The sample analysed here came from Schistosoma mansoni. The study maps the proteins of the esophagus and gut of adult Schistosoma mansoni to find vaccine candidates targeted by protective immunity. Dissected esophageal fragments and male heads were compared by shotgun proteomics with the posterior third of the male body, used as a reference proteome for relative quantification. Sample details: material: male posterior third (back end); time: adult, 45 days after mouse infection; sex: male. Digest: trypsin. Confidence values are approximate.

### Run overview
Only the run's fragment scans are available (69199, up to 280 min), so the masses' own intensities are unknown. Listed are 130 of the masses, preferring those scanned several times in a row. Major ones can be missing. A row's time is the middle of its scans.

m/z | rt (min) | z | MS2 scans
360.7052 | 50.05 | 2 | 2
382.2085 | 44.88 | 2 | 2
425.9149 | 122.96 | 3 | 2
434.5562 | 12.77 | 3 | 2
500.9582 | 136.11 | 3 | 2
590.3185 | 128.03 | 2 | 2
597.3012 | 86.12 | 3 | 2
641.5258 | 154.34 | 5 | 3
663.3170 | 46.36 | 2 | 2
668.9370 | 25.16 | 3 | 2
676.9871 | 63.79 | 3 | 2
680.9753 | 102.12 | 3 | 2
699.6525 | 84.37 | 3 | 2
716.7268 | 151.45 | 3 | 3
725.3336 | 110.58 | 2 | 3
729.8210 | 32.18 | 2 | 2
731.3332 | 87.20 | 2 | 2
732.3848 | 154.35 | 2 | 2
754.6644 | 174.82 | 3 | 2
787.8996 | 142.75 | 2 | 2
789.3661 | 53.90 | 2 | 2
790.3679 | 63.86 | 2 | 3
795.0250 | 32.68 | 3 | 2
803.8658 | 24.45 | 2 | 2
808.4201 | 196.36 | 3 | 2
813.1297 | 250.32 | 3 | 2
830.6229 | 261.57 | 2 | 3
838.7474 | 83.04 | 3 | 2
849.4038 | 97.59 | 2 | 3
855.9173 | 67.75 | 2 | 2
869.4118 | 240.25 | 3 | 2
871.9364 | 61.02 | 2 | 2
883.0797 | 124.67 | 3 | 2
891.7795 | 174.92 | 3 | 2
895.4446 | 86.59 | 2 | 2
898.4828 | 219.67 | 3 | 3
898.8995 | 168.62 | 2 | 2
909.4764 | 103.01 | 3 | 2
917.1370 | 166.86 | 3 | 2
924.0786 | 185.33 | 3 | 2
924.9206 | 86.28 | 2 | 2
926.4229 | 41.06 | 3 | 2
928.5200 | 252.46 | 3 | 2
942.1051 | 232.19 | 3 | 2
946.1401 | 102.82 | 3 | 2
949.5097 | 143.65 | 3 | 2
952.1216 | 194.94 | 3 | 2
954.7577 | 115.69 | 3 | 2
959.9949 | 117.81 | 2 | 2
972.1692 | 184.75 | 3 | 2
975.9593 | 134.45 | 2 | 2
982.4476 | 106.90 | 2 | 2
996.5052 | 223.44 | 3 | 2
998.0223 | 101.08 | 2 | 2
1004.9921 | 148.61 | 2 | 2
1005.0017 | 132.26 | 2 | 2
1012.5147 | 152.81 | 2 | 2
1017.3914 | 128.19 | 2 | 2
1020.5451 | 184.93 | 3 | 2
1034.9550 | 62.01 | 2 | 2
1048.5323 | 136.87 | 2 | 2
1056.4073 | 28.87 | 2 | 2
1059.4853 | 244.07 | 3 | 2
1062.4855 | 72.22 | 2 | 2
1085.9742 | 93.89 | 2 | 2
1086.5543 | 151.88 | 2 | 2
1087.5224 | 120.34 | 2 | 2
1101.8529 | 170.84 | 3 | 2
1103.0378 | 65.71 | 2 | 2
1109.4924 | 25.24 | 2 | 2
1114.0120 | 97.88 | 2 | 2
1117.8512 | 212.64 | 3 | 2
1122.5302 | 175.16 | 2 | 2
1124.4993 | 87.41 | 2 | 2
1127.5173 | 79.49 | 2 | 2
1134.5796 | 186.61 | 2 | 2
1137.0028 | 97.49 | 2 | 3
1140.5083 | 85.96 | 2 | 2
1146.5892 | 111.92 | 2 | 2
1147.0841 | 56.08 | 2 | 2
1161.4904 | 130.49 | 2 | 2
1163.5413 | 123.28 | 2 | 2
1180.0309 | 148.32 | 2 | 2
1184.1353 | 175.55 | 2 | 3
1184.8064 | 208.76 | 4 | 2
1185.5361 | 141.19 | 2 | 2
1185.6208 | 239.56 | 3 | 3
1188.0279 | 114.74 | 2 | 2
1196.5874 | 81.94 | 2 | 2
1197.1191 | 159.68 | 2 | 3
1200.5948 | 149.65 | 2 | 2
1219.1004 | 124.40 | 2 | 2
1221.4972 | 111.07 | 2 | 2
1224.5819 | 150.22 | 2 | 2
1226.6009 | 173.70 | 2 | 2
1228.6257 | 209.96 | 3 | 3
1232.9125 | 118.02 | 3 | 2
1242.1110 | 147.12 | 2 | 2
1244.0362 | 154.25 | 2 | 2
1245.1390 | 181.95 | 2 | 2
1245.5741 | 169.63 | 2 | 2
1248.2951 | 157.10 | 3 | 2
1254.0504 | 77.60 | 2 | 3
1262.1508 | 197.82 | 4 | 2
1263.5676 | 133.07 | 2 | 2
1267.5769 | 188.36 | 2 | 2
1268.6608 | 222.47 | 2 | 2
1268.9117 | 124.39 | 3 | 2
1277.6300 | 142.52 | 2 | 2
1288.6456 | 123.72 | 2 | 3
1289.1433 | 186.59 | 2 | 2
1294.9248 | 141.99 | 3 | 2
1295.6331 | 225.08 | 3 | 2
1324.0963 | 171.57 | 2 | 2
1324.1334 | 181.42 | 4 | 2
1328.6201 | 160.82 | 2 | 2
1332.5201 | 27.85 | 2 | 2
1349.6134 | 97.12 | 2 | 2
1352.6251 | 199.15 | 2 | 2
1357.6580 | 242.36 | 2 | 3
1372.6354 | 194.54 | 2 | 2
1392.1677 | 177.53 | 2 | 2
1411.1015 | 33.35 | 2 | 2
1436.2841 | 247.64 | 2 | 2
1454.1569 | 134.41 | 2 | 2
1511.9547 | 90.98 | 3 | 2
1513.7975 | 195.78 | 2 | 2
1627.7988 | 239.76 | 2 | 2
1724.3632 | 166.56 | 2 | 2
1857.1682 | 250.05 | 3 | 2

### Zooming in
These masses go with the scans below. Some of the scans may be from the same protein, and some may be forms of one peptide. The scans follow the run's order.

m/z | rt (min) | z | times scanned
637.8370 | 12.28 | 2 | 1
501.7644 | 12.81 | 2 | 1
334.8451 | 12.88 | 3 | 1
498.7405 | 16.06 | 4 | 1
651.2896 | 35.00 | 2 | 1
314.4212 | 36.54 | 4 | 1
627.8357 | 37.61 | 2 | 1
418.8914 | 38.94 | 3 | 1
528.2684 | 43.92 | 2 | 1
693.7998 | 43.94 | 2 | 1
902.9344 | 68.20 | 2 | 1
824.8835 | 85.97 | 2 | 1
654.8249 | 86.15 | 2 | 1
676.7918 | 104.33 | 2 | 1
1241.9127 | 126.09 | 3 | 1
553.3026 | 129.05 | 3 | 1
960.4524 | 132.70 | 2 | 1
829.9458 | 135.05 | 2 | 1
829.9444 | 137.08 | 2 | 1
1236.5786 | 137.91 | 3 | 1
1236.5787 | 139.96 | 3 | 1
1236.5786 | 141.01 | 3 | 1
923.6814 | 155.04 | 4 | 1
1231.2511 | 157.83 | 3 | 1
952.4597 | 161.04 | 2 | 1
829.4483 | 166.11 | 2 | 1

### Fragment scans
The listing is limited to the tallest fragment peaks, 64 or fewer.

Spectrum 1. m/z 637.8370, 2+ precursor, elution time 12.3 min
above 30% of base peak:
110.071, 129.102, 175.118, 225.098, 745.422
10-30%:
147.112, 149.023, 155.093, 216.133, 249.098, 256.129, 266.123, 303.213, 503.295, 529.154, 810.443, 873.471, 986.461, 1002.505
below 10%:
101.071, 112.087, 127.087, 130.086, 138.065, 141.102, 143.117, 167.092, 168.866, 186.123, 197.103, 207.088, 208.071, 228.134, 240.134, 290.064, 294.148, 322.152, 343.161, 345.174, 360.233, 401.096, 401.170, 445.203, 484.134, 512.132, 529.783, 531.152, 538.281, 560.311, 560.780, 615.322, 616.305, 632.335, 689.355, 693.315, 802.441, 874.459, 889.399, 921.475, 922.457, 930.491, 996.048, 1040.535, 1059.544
Rank 1: [Carbamidomethyl]-SKEQLEAEKR (confidence 0.70)
Matched peaks:
745.42 y(6)
175.12 y(1)
1002.51 y(8)
303.21 y(2)
256.13 b(2)-NH3
503.30 y(4)
873.47 y(7)
101.07 immonium Q
112.09 immonium R-NH3
632.34 y(5)

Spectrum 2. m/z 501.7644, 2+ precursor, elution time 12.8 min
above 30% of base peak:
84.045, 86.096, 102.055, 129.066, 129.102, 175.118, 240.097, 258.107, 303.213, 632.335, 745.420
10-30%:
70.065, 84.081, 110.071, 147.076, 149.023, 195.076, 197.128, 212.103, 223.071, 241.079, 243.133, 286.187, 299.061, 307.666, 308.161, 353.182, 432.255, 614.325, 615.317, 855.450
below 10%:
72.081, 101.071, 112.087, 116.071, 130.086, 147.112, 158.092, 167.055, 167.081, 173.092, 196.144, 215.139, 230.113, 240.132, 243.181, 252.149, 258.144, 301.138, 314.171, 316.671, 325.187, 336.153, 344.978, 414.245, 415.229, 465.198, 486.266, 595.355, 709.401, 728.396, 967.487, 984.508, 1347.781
Rank 1: EQLEAEKR (confidence 0.99)
Matched peaks:
745.42 y(6)
86.10 immonium L/I
632.34 y(5)
240.10 b(2)-H2O
303.21 y(2)
175.12 y(1)
84.05 immonium E-H2O
102.06 a(1)
258.11 b(2)
84.08 immonium K-NH3
432.26 y(3)
243.13 internal LE
614.33 y(5)-H2O
353.18 b(3)-H2O
307.67 y(5)-H2O²⁺
241.08 b(2)-NH3
286.19 y(2)-NH3
240.13 internal EK-H2O
215.14 internal LE-CO
112.09 immonium R-NH3
486.27 y(4)-NH3
158.09 y(1)-NH3
101.07 immonium Q
728.40 y(6)-NH3
258.14 internal EK
414.25 y(3)-H2O
316.67 y(5)²⁺
314.17 internal LEA
252.15 y(4)²⁺
415.23 y(3)-NH3
230.11 a(2)

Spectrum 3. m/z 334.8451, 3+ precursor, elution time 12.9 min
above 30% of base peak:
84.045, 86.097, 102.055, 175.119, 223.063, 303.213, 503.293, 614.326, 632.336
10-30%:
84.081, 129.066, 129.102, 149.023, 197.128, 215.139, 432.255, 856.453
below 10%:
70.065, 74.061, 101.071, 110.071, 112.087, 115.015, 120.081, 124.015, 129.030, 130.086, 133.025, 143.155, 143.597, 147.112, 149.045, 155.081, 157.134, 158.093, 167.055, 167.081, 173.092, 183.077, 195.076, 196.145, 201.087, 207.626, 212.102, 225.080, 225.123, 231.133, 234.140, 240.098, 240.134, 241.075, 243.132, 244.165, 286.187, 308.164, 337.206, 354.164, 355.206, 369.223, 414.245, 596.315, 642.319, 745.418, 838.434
The same neutral mass as scan 2, in a different charge state and at about the same time. Recurring here: that scan's y(1), y(2), y(3), y(5) and y(6).
Rank 1: EQLEAEKR (confidence 0.99)
Matched peaks:
84.05 immonium E-H2O
86.10 immonium L/I
614.33 y(5)-H2O
503.29 y(4)
102.06 a(1)
303.21 y(2)
632.34 y(5)
175.12 y(1)
856.45 y(7)-NH3
432.26 y(3)
84.08 immonium K-NH3
215.14 internal LE-CO
240.10 b(2)-H2O
745.42 y(6)
225.12 internal LE-H2O
207.63 y(3)-H2O²⁺
173.09 internal EA-CO
243.13 internal LE
354.16 b(3)-NH3
201.09 internal EA
414.25 y(3)-H2O
286.19 y(2)-NH3
112.09 immonium R-NH3
183.08 internal EA-H2O
101.07 immonium Q
158.09 y(1)-NH3
143.60 y(2)-NH3²⁺

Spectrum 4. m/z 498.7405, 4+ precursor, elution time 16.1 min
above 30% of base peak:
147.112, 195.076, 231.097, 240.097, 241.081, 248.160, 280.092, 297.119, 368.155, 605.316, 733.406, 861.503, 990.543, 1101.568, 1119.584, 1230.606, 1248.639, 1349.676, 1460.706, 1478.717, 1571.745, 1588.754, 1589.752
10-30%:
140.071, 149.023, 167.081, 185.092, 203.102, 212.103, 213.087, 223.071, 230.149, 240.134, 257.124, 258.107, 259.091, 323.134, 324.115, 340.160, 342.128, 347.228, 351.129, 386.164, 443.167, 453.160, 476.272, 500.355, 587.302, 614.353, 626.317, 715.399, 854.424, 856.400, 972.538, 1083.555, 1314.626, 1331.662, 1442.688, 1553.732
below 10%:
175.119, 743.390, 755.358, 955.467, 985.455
Rank 1: EQGAQETEEEKKEEVTK (confidence 0.99)
Matched peaks:
1589.75 y(13)-NH3
297.12 b(3)-H2O
1349.68 y(11)
248.16 y(2)
1101.57 y(9)-H2O
240.10 b(2)-H2O
733.41 y(6)
861.50 y(7)
1248.64 y(10)
1119.58 y(9)
241.08 b(2)-NH3
147.11 y(1)
1588.75 y(13)-H2O
1460.71 y(12)-H2O
605.32 y(5)
990.54 y(8)
231.10 internal ET
1478.72 y(12)
368.16 b(4)-H2O
972.54 y(8)-H2O
203.10 internal ET-CO
213.09 internal ET-H2O
259.09 internal EE
476.27 y(4)
258.11 b(2)
347.23 y(3)
230.15 y(2)-H2O
587.30 y(5)-H2O
1331.66 y(11)-H2O
257.12 internal QGA
715.40 y(6)-H2O
386.16 b(4)

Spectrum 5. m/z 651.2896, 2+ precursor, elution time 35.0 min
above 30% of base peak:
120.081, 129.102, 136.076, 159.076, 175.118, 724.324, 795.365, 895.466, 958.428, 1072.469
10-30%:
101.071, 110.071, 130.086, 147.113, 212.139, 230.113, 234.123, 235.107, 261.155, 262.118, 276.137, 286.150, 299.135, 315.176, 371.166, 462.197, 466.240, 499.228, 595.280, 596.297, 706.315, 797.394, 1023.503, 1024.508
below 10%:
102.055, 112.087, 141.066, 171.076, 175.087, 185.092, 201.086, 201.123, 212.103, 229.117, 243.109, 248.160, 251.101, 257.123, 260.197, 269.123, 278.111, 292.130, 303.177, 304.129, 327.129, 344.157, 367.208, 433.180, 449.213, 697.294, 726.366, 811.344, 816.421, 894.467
Rank 1: TGANYAEEYQR (confidence 0.99)
Matched peaks:
795.37 y(6)
136.08 immonium Y
159.08 b(2)
175.12 y(1)
724.32 y(5)
958.43 y(7)
1072.47 y(8)
466.24 y(3)
595.28 y(4)
230.11 b(3)
101.07 immonium Q
235.11 internal YA
706.32 y(5)-H2O
286.15 y(2)-NH3
344.16 b(4)
102.06 immonium E
212.10 b(3)-H2O
278.11 internal NY
201.09 internal AE
112.09 immonium R-NH3
141.07 b(2)-H2O
292.13 internal YQ
243.11 internal GAN
303.18 y(2)
449.21 y(3)-NH3
327.13 b(4)-NH3

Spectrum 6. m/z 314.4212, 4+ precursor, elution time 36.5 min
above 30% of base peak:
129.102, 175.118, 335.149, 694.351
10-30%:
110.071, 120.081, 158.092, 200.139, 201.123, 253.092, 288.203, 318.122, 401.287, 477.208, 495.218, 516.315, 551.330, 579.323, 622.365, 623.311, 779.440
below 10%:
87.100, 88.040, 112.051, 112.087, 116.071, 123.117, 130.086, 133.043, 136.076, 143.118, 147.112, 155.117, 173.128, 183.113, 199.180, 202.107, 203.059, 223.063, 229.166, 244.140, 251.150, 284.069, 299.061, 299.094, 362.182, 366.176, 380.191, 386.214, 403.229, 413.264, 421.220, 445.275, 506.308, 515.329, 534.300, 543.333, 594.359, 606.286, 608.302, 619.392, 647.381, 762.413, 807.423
Rank 1: AKELHDLIC[Carbamidomethyl]R (confidence 0.98)
Matched peaks:
335.15 y(2)
694.35 b(6)
175.12 y(1)
110.07 immonium H
579.32 b(5)
495.22 internal ELHD
551.33 a(5)
318.12 y(2)-NH3
253.09 internal HD
158.09 y(1)-NH3
200.14 b(2)
366.18 internal LHD
133.04 immonium C(cam)
112.09 immonium R-NH3
251.15 internal LH
183.11 b(2)-NH3
380.19 internal ELH
362.18 internal ELH-H2O
88.04 immonium D

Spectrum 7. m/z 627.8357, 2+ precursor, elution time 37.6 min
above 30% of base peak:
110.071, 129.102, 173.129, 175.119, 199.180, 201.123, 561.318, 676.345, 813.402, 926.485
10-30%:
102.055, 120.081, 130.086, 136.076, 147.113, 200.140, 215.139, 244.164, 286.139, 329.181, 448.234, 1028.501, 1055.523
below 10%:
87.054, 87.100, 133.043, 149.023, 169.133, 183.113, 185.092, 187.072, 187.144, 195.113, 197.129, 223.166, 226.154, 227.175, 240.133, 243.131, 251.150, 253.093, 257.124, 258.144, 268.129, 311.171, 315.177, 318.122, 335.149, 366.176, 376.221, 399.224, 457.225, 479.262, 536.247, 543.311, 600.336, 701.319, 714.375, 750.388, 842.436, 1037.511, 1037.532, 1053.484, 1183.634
Same neutral mass as scan 6, at another charge. The peaks in common include scan 6's b(2), y(1) and y(2).
Rank 1: AKELHDLIC[Carbamidomethyl]R (confidence 0.99)
Matched peaks:
813.40 y(6)
199.18 internal LI-CO
676.35 y(5)
110.07 immonium H
561.32 y(4)
926.49 y(7)
175.12 y(1)
1055.52 y(8)
200.14 b(2)
329.18 b(3)
448.23 y(3)
102.06 immonium E
1183.63 y(9)
227.18 internal LI
318.12 y(2)-NH3
335.15 y(2)
311.17 b(3)-H2O
253.09 internal HD
183.11 b(2)-NH3
240.13 internal KE-H2O
366.18 internal LHD
479.26 internal LHDL
251.15 internal LH
1037.51 y(8)-H2O
258.14 internal KE
133.04 immonium C(cam)

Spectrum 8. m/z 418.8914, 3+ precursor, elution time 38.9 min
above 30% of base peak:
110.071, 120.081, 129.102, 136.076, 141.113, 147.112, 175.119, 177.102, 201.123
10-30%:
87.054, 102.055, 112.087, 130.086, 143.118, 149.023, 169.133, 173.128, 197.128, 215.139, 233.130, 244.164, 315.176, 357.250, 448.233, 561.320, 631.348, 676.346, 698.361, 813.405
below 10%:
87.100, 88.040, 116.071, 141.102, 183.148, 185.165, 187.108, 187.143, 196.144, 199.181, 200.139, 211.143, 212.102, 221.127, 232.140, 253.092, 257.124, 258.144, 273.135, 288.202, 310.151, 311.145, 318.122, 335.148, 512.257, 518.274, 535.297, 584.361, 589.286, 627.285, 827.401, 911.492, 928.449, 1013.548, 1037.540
The same neutral mass as scan 6, at another charge, but 2 min later. The peaks in common include that scan's b(2), y(1) and y(2).
Rank 1: AKELHDLIC[Carbamidomethyl]R (confidence 0.98)
Matched peaks:
110.07 immonium H
175.12 y(1)
813.41 y(6)
676.35 y(5)
561.32 y(4)
448.23 y(3)
112.09 immonium R-NH3
102.06 immonium E
88.04 immonium D
335.15 y(2)
318.12 y(2)-NH3
200.14 b(2)

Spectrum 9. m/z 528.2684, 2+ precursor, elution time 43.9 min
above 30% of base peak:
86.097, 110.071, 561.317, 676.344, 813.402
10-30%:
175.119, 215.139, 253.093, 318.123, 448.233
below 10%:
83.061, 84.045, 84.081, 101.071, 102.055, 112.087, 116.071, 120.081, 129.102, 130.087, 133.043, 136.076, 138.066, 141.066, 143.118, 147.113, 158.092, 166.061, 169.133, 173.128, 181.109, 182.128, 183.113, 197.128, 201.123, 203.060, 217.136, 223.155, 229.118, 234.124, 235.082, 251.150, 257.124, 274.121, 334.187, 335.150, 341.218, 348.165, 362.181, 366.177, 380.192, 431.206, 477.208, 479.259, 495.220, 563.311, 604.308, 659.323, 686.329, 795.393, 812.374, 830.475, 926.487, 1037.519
Relative to scan 8, this peptide measures about 199.13 Da lighter. Shared peaks include that scan's y(1), y(2), y(3), y(4), y(5) and y(6).
Rank 1: ELHDLIC[Carbamidomethyl]R (confidence 0.99)
Matched peaks:
110.07 immonium H
676.34 y(5)
813.40 y(6)
561.32 y(4)
86.10 immonium L/I
215.14 a(2)
175.12 y(1)
253.09 internal HD
318.12 y(2)-NH3
448.23 y(3)
477.21 b(4)-H2O
362.18 b(3)-H2O
335.15 y(2)
366.18 internal LHD
102.06 a(1)
84.05 immonium E-H2O
251.15 internal LH
133.04 immonium C(cam)
158.09 y(1)-NH3
112.09 immonium R-NH3
795.39 y(6)-H2O
229.12 internal DL
431.21 y(3)-NH3
659.32 y(5)-NH3
380.19 b(3)
201.12 internal DL-CO
926.49 y(7)
479.26 internal LHDL
274.12 internal IC[Carbamidomethyl]
495.22 b(4)
223.16 internal LH-CO

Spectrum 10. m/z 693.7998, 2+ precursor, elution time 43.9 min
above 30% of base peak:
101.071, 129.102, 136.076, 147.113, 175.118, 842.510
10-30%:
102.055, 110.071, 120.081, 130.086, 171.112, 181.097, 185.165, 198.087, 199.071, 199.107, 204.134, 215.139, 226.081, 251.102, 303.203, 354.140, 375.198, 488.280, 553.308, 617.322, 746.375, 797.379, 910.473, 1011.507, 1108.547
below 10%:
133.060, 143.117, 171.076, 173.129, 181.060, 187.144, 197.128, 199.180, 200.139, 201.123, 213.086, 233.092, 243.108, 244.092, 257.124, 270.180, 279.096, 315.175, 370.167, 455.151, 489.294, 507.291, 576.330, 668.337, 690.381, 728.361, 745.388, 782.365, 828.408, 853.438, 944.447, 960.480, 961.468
Rank 1: QSYDM[Oxidation]QELAER via the M+1 peak (confidence 0.80)
Matched peaks:
136.08 immonium Y
175.12 y(1)
101.07 a(1)
102.06 immonium E
198.09 b(2)-H2O
617.32 y(5)
375.20 y(3)
488.28 y(4)
199.07 b(2)-NH3
745.39 y(6)
728.36 y(6)-NH3

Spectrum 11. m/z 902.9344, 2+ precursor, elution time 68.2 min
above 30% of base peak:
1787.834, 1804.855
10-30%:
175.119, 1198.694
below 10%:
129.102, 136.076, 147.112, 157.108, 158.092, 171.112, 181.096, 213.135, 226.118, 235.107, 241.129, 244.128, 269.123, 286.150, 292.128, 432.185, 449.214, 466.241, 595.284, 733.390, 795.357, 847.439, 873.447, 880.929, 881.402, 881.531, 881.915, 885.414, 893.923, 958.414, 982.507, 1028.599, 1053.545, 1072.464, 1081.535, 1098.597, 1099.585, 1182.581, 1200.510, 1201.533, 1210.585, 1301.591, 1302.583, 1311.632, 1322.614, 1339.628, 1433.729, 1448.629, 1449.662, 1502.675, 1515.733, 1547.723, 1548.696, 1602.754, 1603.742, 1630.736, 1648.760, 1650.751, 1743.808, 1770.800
Relative to scan 5, this peptide measures about 503.29 Da heavier. Shared peaks include scan 5's y(1), y(3), y(4), y(6), y(7) and y(8). Shifted by that mass: that scan's b(3) to 733.39 (b(7) here), b(4) to 847.44 (b(8) here).
Rank 1: RTVFTGANYAEEYQR (confidence 0.99)
Matched peaks:
1804.86 precursor
175.12 y(1)
1339.63 b(12)
1210.59 b(11)
136.08 immonium Y
466.24 y(3)
1311.63 a(12)
595.28 y(4)
847.44 b(8)
1648.76 y(14)
286.15 y(2)-NH3
1302.58 y(11) M+1
241.13 b(2)-NH3
1630.74 b(14)
1182.58 a(11)
1502.68 b(13)
1200.51 y(10)
1301.59 y(11)
1081.54 b(10)
1448.63 y(12)
157.11 y(1)-H2O
158.09 y(1)-NH3
1547.72 y(13)
449.21 y(3)-NH3
958.41 y(7)
1322.61 b(12)-NH3
1053.55 a(10)
893.92 precursor-H2O²⁺
1072.46 y(8)
795.36 y(6)
733.39 b(7)
1602.75 a(14)

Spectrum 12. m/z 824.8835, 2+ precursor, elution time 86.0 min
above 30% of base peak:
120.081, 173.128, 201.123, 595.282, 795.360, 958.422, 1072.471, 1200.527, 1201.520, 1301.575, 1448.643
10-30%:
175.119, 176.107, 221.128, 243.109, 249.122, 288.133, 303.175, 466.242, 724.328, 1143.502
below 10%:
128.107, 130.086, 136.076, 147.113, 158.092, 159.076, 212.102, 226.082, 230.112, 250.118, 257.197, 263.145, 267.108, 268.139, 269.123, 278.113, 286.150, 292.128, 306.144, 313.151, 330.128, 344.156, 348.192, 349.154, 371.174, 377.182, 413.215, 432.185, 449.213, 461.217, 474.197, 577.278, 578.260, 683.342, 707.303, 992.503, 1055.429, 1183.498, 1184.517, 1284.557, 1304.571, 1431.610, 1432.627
Relative to scan 11, the neutral mass is about 156.10 Da lighter. Recurring here: that scan's y(3), y(4), y(6), y(7), y(8), y(10), y(11) and y(12).
Rank 1: TVFTGANYAEEYQR (confidence 0.99)
Matched peaks:
173.13 a(2)
795.36 y(6)
1201.52 y(10) M+1
201.12 b(2)
120.08 immonium F
1301.58 y(11)
1072.47 y(8)
958.42 y(7)
1200.53 y(10)
1448.64 y(12)
595.28 y(4)
724.33 y(5)
466.24 y(3)
175.12 y(1)
1143.50 y(9)
243.11 internal GAN
249.12 internal FT
221.13 internal FT-CO
288.13 internal FTG-H2O
303.18 y(2)
136.08 immonium Y
286.15 y(2)-NH3
348.19 b(3)
1055.43 y(8)-NH3
449.21 y(3)-NH3
159.08 internal TG
306.14 internal FTG
578.26 y(4)-NH3
230.11 internal TGA
292.13 internal YQ
344.16 internal TGAN
1284.56 y(11)-NH3
707.30 y(5)-NH3
212.10 internal TGA-H2O
158.09 y(1)-NH3
377.18 internal FTGA
278.11 internal NY
577.28 y(4)-H2O
330.13 internal AEE
250.12 internal NY-CO
1183.50 y(10)-NH3
1431.61 y(12)-NH3

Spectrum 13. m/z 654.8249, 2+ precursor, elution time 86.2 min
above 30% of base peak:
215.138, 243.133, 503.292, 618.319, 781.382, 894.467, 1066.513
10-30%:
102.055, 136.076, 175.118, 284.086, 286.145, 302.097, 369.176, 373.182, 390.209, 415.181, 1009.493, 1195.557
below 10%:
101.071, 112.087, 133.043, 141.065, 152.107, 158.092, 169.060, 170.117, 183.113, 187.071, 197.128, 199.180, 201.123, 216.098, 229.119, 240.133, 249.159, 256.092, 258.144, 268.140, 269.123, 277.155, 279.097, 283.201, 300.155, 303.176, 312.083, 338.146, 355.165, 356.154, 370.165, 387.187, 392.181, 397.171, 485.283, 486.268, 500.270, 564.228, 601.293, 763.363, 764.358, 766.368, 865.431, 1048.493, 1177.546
Rank 1: LEGDIYDLSQR (confidence 0.99)
Matched peaks:
503.29 y(4)
215.14 a(2)
1066.51 y(9)
781.38 y(6)
894.47 y(7)
243.13 b(2)
618.32 y(5)
175.12 y(1)
1195.56 y(10)
390.21 y(3)
415.18 b(4)
302.10 internal EGD
102.06 immonium E
284.09 internal EGD-H2O
1009.49 y(8)
373.18 y(3)-NH3
136.08 immonium Y
201.12 internal LS
300.16 b(3)
1177.55 y(10)-H2O
392.18 internal DIY
303.18 y(2)
486.27 y(4)-NH3
216.10 internal SQ
387.19 a(4)
397.17 b(4)-H2O
158.09 y(1)-NH3
764.36 y(6)-NH3
601.29 y(5)-NH3
229.12 internal DI
249.16 internal IY-CO
279.10 internal YD
485.28 y(4)-H2O
169.06 internal EG-H2O
277.16 internal IY
183.11 internal LS-H2O
101.07 immonium Q
112.09 immonium R-NH3
187.07 internal EG

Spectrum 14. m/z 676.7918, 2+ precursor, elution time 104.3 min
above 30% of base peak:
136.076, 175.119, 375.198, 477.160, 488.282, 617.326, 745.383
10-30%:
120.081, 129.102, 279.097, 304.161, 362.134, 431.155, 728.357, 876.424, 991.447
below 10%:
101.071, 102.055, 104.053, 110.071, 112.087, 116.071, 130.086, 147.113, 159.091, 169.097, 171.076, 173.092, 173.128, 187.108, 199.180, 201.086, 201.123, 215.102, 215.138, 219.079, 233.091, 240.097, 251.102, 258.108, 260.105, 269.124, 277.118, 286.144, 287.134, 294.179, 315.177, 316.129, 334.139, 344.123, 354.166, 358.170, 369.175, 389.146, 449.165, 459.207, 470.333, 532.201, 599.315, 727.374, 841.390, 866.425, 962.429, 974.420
Rank 1: [Gln->pyro-Glu]-QSYDMQELAER (confidence 0.99)
Matched peaks:
136.08 immonium Y
477.16 b(4)
745.38 y(6)
175.12 y(1)
617.33 y(5)
375.20 y(3)
488.28 y(4)
876.42 y(7)
279.10 internal YD
728.36 y(6)-NH3
991.45 y(8)
304.16 y(2)
362.13 b(3)
104.05 immonium M
344.12 b(3)-H2O
727.37 y(6)-H2O
258.11 internal QE
449.17 a(4)
101.07 immonium Q
599.32 y(5)-H2O
171.08 a(2)
358.17 y(3)-NH3
201.09 internal AE
260.11 internal MQ
287.13 y(2)-NH3
334.14 a(3)
102.06 immonium E
389.15 internal MQE
240.10 internal QE-H2O
251.10 internal SY
233.09 internal SY-H2O
974.42 y(8)-NH3
173.09 internal AE-CO
112.09 immonium R-NH3

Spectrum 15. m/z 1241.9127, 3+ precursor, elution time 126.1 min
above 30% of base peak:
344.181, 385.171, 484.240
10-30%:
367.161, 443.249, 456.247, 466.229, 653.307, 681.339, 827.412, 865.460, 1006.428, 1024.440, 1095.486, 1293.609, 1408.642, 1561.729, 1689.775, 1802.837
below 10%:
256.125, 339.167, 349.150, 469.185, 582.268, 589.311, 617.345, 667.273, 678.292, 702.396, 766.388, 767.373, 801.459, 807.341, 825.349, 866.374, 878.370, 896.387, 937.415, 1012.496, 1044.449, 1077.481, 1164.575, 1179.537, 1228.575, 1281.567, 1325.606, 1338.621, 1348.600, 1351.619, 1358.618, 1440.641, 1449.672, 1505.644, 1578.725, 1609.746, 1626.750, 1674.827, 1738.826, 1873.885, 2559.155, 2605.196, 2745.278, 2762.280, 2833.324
Rank 1: IAPSHM[Oxidation]LVM[Oxidation]TDEGFQIAGAAEGGGHSAASAPGTEVPVE (confidence 0.90)
Matched peaks:
344.18 y(3)
484.24 internal PGTEV
385.17 internal PGTE
827.41 y(8)
1689.78 b(15)
865.46 b(8)
681.34 internal PSHM[Oxidation]LV
443.25 y(4)
1293.61 b(12)-CH4SO
1561.73 b(14)
1802.84 b(16)
653.31 b(6)
582.27 internal PSHM[Oxidation]L
801.46 b(8)-CH4SO
1873.89 b(17)
2762.28 b(29)-CH4SO
2833.32 b(30)-CH4SO
766.39 b(7)
589.31 b(6)-CH4SO
1325.61 b(27)-H2O²⁺
1164.58 b(11)-CH4SO
702.40 b(7)-CH4SO
1440.64 b(30)-NH3²⁺
1228.58 b(11)
469.19 internal PSHM[Oxidation]
1012.50 b(9)
1609.75 y(33)²⁺

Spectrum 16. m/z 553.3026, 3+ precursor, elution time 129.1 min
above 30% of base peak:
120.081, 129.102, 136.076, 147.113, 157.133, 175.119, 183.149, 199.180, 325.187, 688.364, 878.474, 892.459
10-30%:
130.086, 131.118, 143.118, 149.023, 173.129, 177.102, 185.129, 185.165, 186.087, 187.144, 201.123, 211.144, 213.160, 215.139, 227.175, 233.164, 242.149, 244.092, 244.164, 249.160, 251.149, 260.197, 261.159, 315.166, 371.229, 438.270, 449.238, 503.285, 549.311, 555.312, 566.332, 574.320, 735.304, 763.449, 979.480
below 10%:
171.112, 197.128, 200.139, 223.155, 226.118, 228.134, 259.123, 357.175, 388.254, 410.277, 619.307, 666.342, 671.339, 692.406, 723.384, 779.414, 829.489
Rank 1: IQPLNISGFNADQLK (confidence 0.99)
Matched peaks:
120.08 immonium F
325.19 internal PLN
129.10 y(1)-H2O
147.11 y(1)
688.36 y(6)
892.46 y(8)
242.15 b(2)
574.32 y(5)
130.09 y(1)-NH3
979.48 y(9)
315.17 internal NIS
260.20 y(2)
566.33 b(5)
503.29 y(4)
438.27 internal PLNI
371.23 y(3)-NH3
549.31 b(5)-NH3
357.18 internal DQL
671.34 y(6)-NH3
388.25 y(3)

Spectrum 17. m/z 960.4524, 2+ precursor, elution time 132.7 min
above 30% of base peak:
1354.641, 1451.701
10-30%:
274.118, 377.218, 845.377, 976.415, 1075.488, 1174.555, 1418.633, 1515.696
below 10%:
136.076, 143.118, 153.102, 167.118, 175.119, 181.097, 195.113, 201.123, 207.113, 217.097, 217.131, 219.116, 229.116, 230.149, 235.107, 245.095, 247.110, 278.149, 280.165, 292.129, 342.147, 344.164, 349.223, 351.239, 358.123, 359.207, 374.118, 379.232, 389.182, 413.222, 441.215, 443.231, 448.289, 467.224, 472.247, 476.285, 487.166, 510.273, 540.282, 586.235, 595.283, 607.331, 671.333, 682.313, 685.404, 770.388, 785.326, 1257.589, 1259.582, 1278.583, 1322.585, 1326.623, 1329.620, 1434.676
Rank 1: FSGIPPM[Oxidation]VVMYSQYER (confidence 0.99)
Matched peaks:
1451.70 y(12)-CH4SO
1354.64 y(11)-CH4SO
1075.49 y(8)
1515.70 y(12)
976.42 y(7)
274.12 b(3)-H2O
1174.56 y(9)
845.38 y(6)
1418.63 y(11)
1257.59 y(10)-CH4SO
682.31 y(5)
292.13 b(3)
217.10 b(2)-H2O
175.12 y(1)
245.10 internal PM[Oxidation]
344.16 internal PM[Oxidation]V
235.11 b(2)
342.15 internal PPM[Oxidation]
441.22 internal PPM[Oxidation]V
540.28 internal PPM[Oxidation]VV
443.23 internal PM[Oxidation]VV
207.11 a(2)
595.28 y(4)
136.08 immonium Y
467.22 y(3)
219.12 internal M[Oxidation]V-CO
195.11 internal PP
167.12 internal PP-CO
247.11 internal M[Oxidation]V

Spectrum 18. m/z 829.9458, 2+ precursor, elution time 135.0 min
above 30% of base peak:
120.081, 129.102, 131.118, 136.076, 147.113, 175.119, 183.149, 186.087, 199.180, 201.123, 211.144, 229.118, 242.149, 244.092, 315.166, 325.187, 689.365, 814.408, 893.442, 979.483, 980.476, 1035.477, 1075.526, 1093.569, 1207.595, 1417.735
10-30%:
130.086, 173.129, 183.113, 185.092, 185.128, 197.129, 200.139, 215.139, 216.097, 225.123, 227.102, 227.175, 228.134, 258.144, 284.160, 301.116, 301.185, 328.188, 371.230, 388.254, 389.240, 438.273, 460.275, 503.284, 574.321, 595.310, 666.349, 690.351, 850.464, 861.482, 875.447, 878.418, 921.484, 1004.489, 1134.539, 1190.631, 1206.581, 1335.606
Against scan 16, this peptide measures about 0.99 Da heavier. Recurring here: scan 16's b(2), y(1), y(3), y(4) and y(5). Moved by the same mass: that scan's y(8) to 893.44, y(9) to 980.48.
Rank 1: IQPLNISGFN[Deamidated]ADQLK (confidence 0.95)
Matched peaks:
325.19 internal PLN
980.48 y(9)
129.10 y(1)-H2O
242.15 b(2)
147.11 y(1)
120.08 immonium F
893.44 y(8)
1075.53 y(10)-H2O
1207.60 y(11)
1093.57 y(10)
1417.74 y(13)
315.17 internal NIS
130.09 y(1)-NH3
225.12 b(2)-NH3
371.23 y(3)-NH3
258.14 internal ISG
574.32 y(5)
503.28 y(4)
388.25 y(3)
438.27 internal PLNI

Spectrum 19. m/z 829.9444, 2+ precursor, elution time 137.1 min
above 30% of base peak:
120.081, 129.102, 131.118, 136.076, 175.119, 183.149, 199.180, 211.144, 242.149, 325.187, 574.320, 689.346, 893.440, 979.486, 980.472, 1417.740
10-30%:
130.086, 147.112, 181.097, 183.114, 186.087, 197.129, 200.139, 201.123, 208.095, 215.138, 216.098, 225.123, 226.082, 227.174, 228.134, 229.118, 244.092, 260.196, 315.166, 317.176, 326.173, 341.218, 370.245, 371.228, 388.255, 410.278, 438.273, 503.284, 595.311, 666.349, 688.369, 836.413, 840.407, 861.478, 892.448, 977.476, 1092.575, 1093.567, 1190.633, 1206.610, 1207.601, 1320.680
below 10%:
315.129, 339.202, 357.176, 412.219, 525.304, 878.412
Same precursor as scan 18, but 2 min later. The peaks in common include that scan's y(3), y(4), y(5), y(8), y(9), y(10), y(11) and y(13).
Rank 1: IQPLNISGFN[Deamidated]ADQLK (confidence 0.98)
Matched peaks:
325.19 internal PLN
980.47 y(9)
1417.74 y(13)
574.32 y(5)
242.15 b(2)
689.35 y(6)
129.10 y(1)-H2O
120.08 immonium F
893.44 y(8)
1207.60 y(11)
225.12 b(2)-NH3
147.11 y(1)
371.23 y(3)-NH3
1093.57 y(10)
503.28 y(4)
388.26 y(3)
260.20 y(2)
836.41 y(7)
130.09 y(1)-NH3
315.17 internal NIS
438.27 internal PLNI
1320.68 y(12)
341.22 internal LNI
370.25 y(3)-H2O
357.18 internal DQL
525.30 internal PLNIS
315.13 internal ADQ
339.20 b(3)

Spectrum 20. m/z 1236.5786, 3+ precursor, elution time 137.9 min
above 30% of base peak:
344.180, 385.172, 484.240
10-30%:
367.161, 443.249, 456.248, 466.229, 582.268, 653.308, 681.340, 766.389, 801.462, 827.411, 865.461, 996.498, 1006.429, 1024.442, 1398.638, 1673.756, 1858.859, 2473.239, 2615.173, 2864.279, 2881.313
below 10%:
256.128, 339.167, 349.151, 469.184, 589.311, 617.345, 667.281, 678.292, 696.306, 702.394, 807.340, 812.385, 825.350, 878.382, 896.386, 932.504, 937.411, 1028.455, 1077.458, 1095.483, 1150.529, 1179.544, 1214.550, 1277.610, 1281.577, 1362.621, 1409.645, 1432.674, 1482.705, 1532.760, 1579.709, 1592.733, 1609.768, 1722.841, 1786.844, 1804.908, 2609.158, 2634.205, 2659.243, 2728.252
Against scan 15, the neutral mass is about 16.00 Da lighter. Shared peaks include scan 15's b(6), b(7), b(8), y(3), y(4) and y(8). Moved by the same mass: scan 15's b(9) to 996.50, b(15) to 1673.76, b(16) to 1786.84.
Rank 1: IAPSHM[Oxidation]LVMTDEGFQIAGAAEGGGHSAASAPGTEVPVE (confidence 0.90)
Matched peaks:
344.18 y(3)
385.17 internal PGTE
484.24 internal PGTEV
827.41 y(8)
865.46 b(8)
681.34 internal PSHM[Oxidation]LV
1398.64 b(13)
766.39 b(7)
2881.31 b(30)
653.31 b(6)
801.46 b(8)-CH4SO
582.27 internal PSHM[Oxidation]L
996.50 b(9)
443.25 y(4)
1673.76 b(15)
2864.28 b(30)-NH3
1786.84 b(16)
589.31 b(6)-CH4SO
256.13 internal APS
2634.21 b(27)-H2O
1277.61 b(12)-CH4SO
2659.24 b(28)-CH4SO
702.39 b(7)-CH4SO
932.50 b(9)-CH4SO
1150.53 b(23)²⁺
1592.73 y(33)-H2O²⁺
1609.77 b(15)-CH4SO
469.18 internal PSHM[Oxidation]
1722.84 b(16)-CH4SO

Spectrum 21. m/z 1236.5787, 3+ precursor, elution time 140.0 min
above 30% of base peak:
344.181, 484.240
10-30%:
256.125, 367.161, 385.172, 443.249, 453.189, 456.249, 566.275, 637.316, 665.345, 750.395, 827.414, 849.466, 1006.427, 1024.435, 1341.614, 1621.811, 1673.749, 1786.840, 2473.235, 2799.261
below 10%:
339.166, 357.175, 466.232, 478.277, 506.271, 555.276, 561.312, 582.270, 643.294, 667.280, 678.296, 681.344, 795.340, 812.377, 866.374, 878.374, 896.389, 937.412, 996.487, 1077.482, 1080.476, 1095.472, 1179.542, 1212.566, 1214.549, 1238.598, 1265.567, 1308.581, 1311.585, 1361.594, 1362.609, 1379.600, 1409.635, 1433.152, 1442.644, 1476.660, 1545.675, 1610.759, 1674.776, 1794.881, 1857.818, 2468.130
The same precursor as scan 20, but 2 min later. A modification may sit on another residue here, which would move the fragments between the two sites. The peaks in common include that scan's b(9), b(15), b(16), y(3), y(4) and y(8).
Rank 1: IAPSHMLVM[Oxidation]TDEGFQIAGAAEGGGHSAASAPGTEVPVE (confidence 0.90)
Matched peaks:
344.18 y(3)
484.24 internal PGTEV
385.17 internal PGTE
827.41 y(8)
849.47 b(8)
637.32 b(6)
750.40 b(7)
1786.84 b(16)
443.25 y(4)
665.35 internal PSHMLV
566.28 internal PSHML
1673.75 b(15)
453.19 internal PSHM
1341.61 b(12)
506.27 b(5)
996.49 b(9)
1212.57 b(11)
478.28 a(5)

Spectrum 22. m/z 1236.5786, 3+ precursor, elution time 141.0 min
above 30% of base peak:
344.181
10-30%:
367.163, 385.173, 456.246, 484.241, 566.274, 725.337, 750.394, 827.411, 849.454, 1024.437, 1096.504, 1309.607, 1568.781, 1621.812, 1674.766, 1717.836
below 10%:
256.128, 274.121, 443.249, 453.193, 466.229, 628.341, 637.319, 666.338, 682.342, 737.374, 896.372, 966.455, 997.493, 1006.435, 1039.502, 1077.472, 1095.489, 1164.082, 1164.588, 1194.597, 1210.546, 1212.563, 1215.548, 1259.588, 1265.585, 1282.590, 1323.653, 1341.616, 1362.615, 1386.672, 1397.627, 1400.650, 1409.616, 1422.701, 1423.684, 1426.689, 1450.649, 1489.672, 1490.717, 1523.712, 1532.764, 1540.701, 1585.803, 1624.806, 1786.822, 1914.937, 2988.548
Same precursor as scan 20, but 3 min later. A modification may sit on another residue here, which would move the fragments between the two sites. Shared peaks include that scan's b(16), y(3), y(4) and y(8).
Rank 1: IAPSHMLVM[Oxidation]TDEGFQIAGAAEGGGHSAASAPGTEVPVE (confidence 0.90)
Matched peaks:
344.18 y(3)
385.17 internal PGTE
484.24 internal PGTEV
827.41 y(8)
849.45 b(8)
750.39 b(7)
566.27 internal PSHML
1212.56 b(11)
443.25 y(4)
256.13 internal APS
1489.67 b(31)²⁺
1786.82 b(16)
1341.62 b(12)
1914.94 b(18)
637.32 b(6)
1282.59 b(26)-NH3²⁺
453.19 internal PSHM

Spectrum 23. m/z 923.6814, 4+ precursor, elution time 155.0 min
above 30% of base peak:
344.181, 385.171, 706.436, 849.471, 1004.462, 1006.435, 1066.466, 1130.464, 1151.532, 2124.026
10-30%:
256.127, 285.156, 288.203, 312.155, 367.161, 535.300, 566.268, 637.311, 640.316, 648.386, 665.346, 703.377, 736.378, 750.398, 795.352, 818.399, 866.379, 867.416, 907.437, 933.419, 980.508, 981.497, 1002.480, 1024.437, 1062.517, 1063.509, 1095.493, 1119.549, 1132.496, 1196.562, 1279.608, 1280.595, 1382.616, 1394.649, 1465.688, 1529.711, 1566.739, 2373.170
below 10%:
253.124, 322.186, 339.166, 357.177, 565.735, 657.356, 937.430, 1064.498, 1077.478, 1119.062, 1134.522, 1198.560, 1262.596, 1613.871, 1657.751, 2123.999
Relative to scan 22, the neutral mass is about 16.02 Da lighter. Recurring here: that scan's b(6), b(7), b(8) and y(3). Shifted by that mass: that scan's b(11) to 1196.56.
Rank 1: IAPSHMLVMTDEGFQIAGAAEGGGHSAASAPGTEVPVE (confidence 0.60)
Matched peaks:
344.18 y(3)
849.47 b(8)
637.31 b(6)
750.40 b(7)
980.51 b(9)
1529.71 b(14)
1465.69 y(16)
1196.56 b(11)
1657.75 b(15)

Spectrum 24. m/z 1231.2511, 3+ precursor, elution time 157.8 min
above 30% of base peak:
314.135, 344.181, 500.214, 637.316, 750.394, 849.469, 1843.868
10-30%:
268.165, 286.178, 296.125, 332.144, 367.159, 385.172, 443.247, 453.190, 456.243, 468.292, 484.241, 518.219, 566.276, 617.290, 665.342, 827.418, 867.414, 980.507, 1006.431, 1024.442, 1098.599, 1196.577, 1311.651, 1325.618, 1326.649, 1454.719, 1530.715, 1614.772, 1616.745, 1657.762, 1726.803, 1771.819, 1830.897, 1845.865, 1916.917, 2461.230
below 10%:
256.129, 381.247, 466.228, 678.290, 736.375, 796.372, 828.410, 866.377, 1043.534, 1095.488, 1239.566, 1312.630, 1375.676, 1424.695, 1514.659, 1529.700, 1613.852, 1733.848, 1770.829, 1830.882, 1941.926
Compared with scan 20, the neutral mass is about 15.98 Da lighter. Recurring here: scan 20's y(3), y(4) and y(8). Shifted by that mass: that scan's b(6) to 637.32, b(7) to 750.39, b(8) to 849.47, b(9) to 980.51, b(15) to 1657.76.
Rank 1: IAPSHMLVMTDEGFQIAGAAEGGGHSAASAPGTEVPVE (confidence 0.90)
Matched peaks:
344.18 y(3)
849.47 b(8)
637.32 b(6)
750.39 b(7)
484.24 internal PGTEV
385.17 internal PGTE
1657.76 b(15)
665.34 internal PSHMLV
566.28 internal PSHML
827.42 y(8)
980.51 b(9)
1530.72 b(14) M+1
1325.62 b(12)
453.19 internal PSHM
443.25 y(4)
1616.75 b(34)-NH3²⁺
1771.82 b(16) M+1
1196.58 b(11)
1529.70 b(14)
1239.57 b(25)²⁺
256.13 internal APS
1770.83 b(16)

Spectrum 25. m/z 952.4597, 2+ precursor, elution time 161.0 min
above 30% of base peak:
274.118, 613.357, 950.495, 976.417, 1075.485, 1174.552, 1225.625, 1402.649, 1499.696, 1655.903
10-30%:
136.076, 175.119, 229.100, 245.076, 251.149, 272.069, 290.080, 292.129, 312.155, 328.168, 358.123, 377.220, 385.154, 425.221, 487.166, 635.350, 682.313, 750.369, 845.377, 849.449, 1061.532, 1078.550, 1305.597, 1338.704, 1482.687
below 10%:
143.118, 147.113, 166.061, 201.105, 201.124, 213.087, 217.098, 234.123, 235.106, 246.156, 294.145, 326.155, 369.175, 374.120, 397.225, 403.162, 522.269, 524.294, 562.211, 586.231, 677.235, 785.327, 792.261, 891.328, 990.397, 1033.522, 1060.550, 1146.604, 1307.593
Compared with scan 17, this peptide measures about 15.99 Da lighter. The peaks in common include that scan's b(2), b(3), y(1), y(5), y(6), y(7), y(8) and y(9). Moved by the same mass: scan 17's y(11) to 1402.65, y(12) to 1499.70.
Rank 1: FSGIPPMVVMYSQYER (confidence 0.99)
Matched peaks:
1499.70 y(12)
1075.49 y(8)
1402.65 y(11)
274.12 b(3)-H2O
976.42 y(7)
1174.55 y(9)
175.12 y(1)
845.38 y(6)
1305.60 y(10)
425.22 internal PPMV
136.08 immonium Y
229.10 internal PM
328.17 internal PMV
682.31 y(5)
1482.69 y(12)-NH3
292.13 b(3)
217.10 b(2)-H2O
235.11 b(2)
326.16 internal PPM
201.11 internal PM-CO

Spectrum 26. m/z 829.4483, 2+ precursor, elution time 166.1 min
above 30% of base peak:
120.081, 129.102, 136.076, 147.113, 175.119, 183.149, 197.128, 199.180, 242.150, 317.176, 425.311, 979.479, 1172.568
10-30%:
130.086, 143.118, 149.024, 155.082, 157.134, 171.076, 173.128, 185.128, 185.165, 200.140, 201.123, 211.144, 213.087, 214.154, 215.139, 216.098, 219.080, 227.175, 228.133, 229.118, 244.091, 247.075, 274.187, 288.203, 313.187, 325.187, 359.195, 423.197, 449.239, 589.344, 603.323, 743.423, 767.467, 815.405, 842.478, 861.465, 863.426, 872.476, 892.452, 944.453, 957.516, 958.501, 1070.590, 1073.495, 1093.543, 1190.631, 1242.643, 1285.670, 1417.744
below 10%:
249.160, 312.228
The same neutral mass as scan 16, at another charge, but 37 min later. The peaks in common include that scan's b(2), y(1), y(8) and y(9).
Rank 1: IQPLNISGFNADQLK (confidence 0.90)
Matched peaks:
120.08 immonium F
129.10 y(1)-H2O
147.11 y(1)
242.15 b(2)
979.48 y(9)
214.15 a(2)
130.09 y(1)-NH3
892.45 y(8)

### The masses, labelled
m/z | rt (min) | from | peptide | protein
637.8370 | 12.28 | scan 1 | [Carbamidomethyl]-SKEQLEAEKR (uncertain) | Troponin t, invertebrate, putative (A0A5K4EZE2), if the peptide is right
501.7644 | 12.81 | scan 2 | EQLEAEKR | Troponin t, invertebrate, putative (A0A5K4EZE2)
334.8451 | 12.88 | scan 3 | EQLEAEKR | Troponin t, invertebrate, putative (A0A5K4EZE2)
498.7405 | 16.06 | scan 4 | EQGAQETEEEKKEEVTK | Troponin t, invertebrate, putative (A0A5K4EZE2)
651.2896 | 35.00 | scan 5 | TGANYAEEYQR | Troponin t, invertebrate, putative (A0A5K4EZE2)
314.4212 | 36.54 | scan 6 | AKELHDLIC[Carbamidomethyl]R | Troponin t, invertebrate, putative (A0A5K4EZE2)
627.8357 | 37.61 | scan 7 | AKELHDLIC[Carbamidomethyl]R | Troponin t, invertebrate, putative (A0A5K4EZE2)
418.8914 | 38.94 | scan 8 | AKELHDLIC[Carbamidomethyl]R | Troponin t, invertebrate, putative (A0A5K4EZE2)
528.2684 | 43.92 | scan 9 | ELHDLIC[Carbamidomethyl]R | Troponin t, invertebrate, putative (A0A5K4EZE2)
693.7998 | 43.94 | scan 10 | QSYDM[Oxidation]QELAER via the M+1 peak (uncertain) | Troponin t, invertebrate, putative (A0A5K4EZE2), if the peptide is right
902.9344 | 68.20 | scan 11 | RTVFTGANYAEEYQR | Troponin t, invertebrate, putative (A0A5K4EZE2)
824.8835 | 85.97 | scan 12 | TVFTGANYAEEYQR | Troponin t, invertebrate, putative (A0A5K4EZE2)
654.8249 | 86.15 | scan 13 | LEGDIYDLSQR | Troponin t, invertebrate, putative (A0A5K4EZE2)
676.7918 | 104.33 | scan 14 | [Gln->pyro-Glu]-QSYDMQELAER | Troponin t, invertebrate, putative (A0A5K4EZE2)
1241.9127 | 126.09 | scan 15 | IAPSHM[Oxidation]LVM[Oxidation]TDEGFQIAGAAEGGGHSAASAPGTEVPVE | Troponin t, invertebrate, putative (A0A5K4EZE2)
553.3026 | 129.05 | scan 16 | IQPLNISGFNADQLK | Troponin t, invertebrate, putative (A0A5K4EZE2)
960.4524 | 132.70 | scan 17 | FSGIPPM[Oxidation]VVMYSQYER | Troponin t, invertebrate, putative (A0A5K4EZE2)
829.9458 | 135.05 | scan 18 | IQPLNISGFN[Deamidated]ADQLK | Troponin t, invertebrate, putative (A0A5K4EZE2)
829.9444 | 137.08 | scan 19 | IQPLNISGFN[Deamidated]ADQLK | Troponin t, invertebrate, putative (A0A5K4EZE2)
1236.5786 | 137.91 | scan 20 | IAPSHM[Oxidation]LVMTDEGFQIAGAAEGGGHSAASAPGTEVPVE | Troponin t, invertebrate, putative (A0A5K4EZE2)
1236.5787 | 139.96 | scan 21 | IAPSHMLVM[Oxidation]TDEGFQIAGAAEGGGHSAASAPGTEVPVE | Troponin t, invertebrate, putative (A0A5K4EZE2)
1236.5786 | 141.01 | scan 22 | IAPSHMLVM[Oxidation]TDEGFQIAGAAEGGGHSAASAPGTEVPVE | Troponin t, invertebrate, putative (A0A5K4EZE2)
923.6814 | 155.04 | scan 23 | IAPSHMLVMTDEGFQIAGAAEGGGHSAASAPGTEVPVE (uncertain) | Troponin t, invertebrate, putative (A0A5K4EZE2), if the peptide is right
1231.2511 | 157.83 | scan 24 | IAPSHMLVMTDEGFQIAGAAEGGGHSAASAPGTEVPVE | Troponin t, invertebrate, putative (A0A5K4EZE2)
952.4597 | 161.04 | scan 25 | FSGIPPMVVMYSQYER | Troponin t, invertebrate, putative (A0A5K4EZE2)
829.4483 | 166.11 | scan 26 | IQPLNISGFNADQLK | Troponin t, invertebrate, putative (A0A5K4EZE2)

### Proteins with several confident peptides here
- Scans 2, 3, 4, 5, 6, 7, 8, 9, 11, 12, 13, 14, 15, 16, 17, 18, 19, 20, 21, 22, 24, 25 and 26: 12 peptides of Troponin t, invertebrate, putative (A0A5K4EZE2). These scans cover residues 143-159, 162-169, 176-190, 193-213, 217-227, 251-266 and 277-329 of its 329 residues. Scans 1, 10 and 23 may belong here too.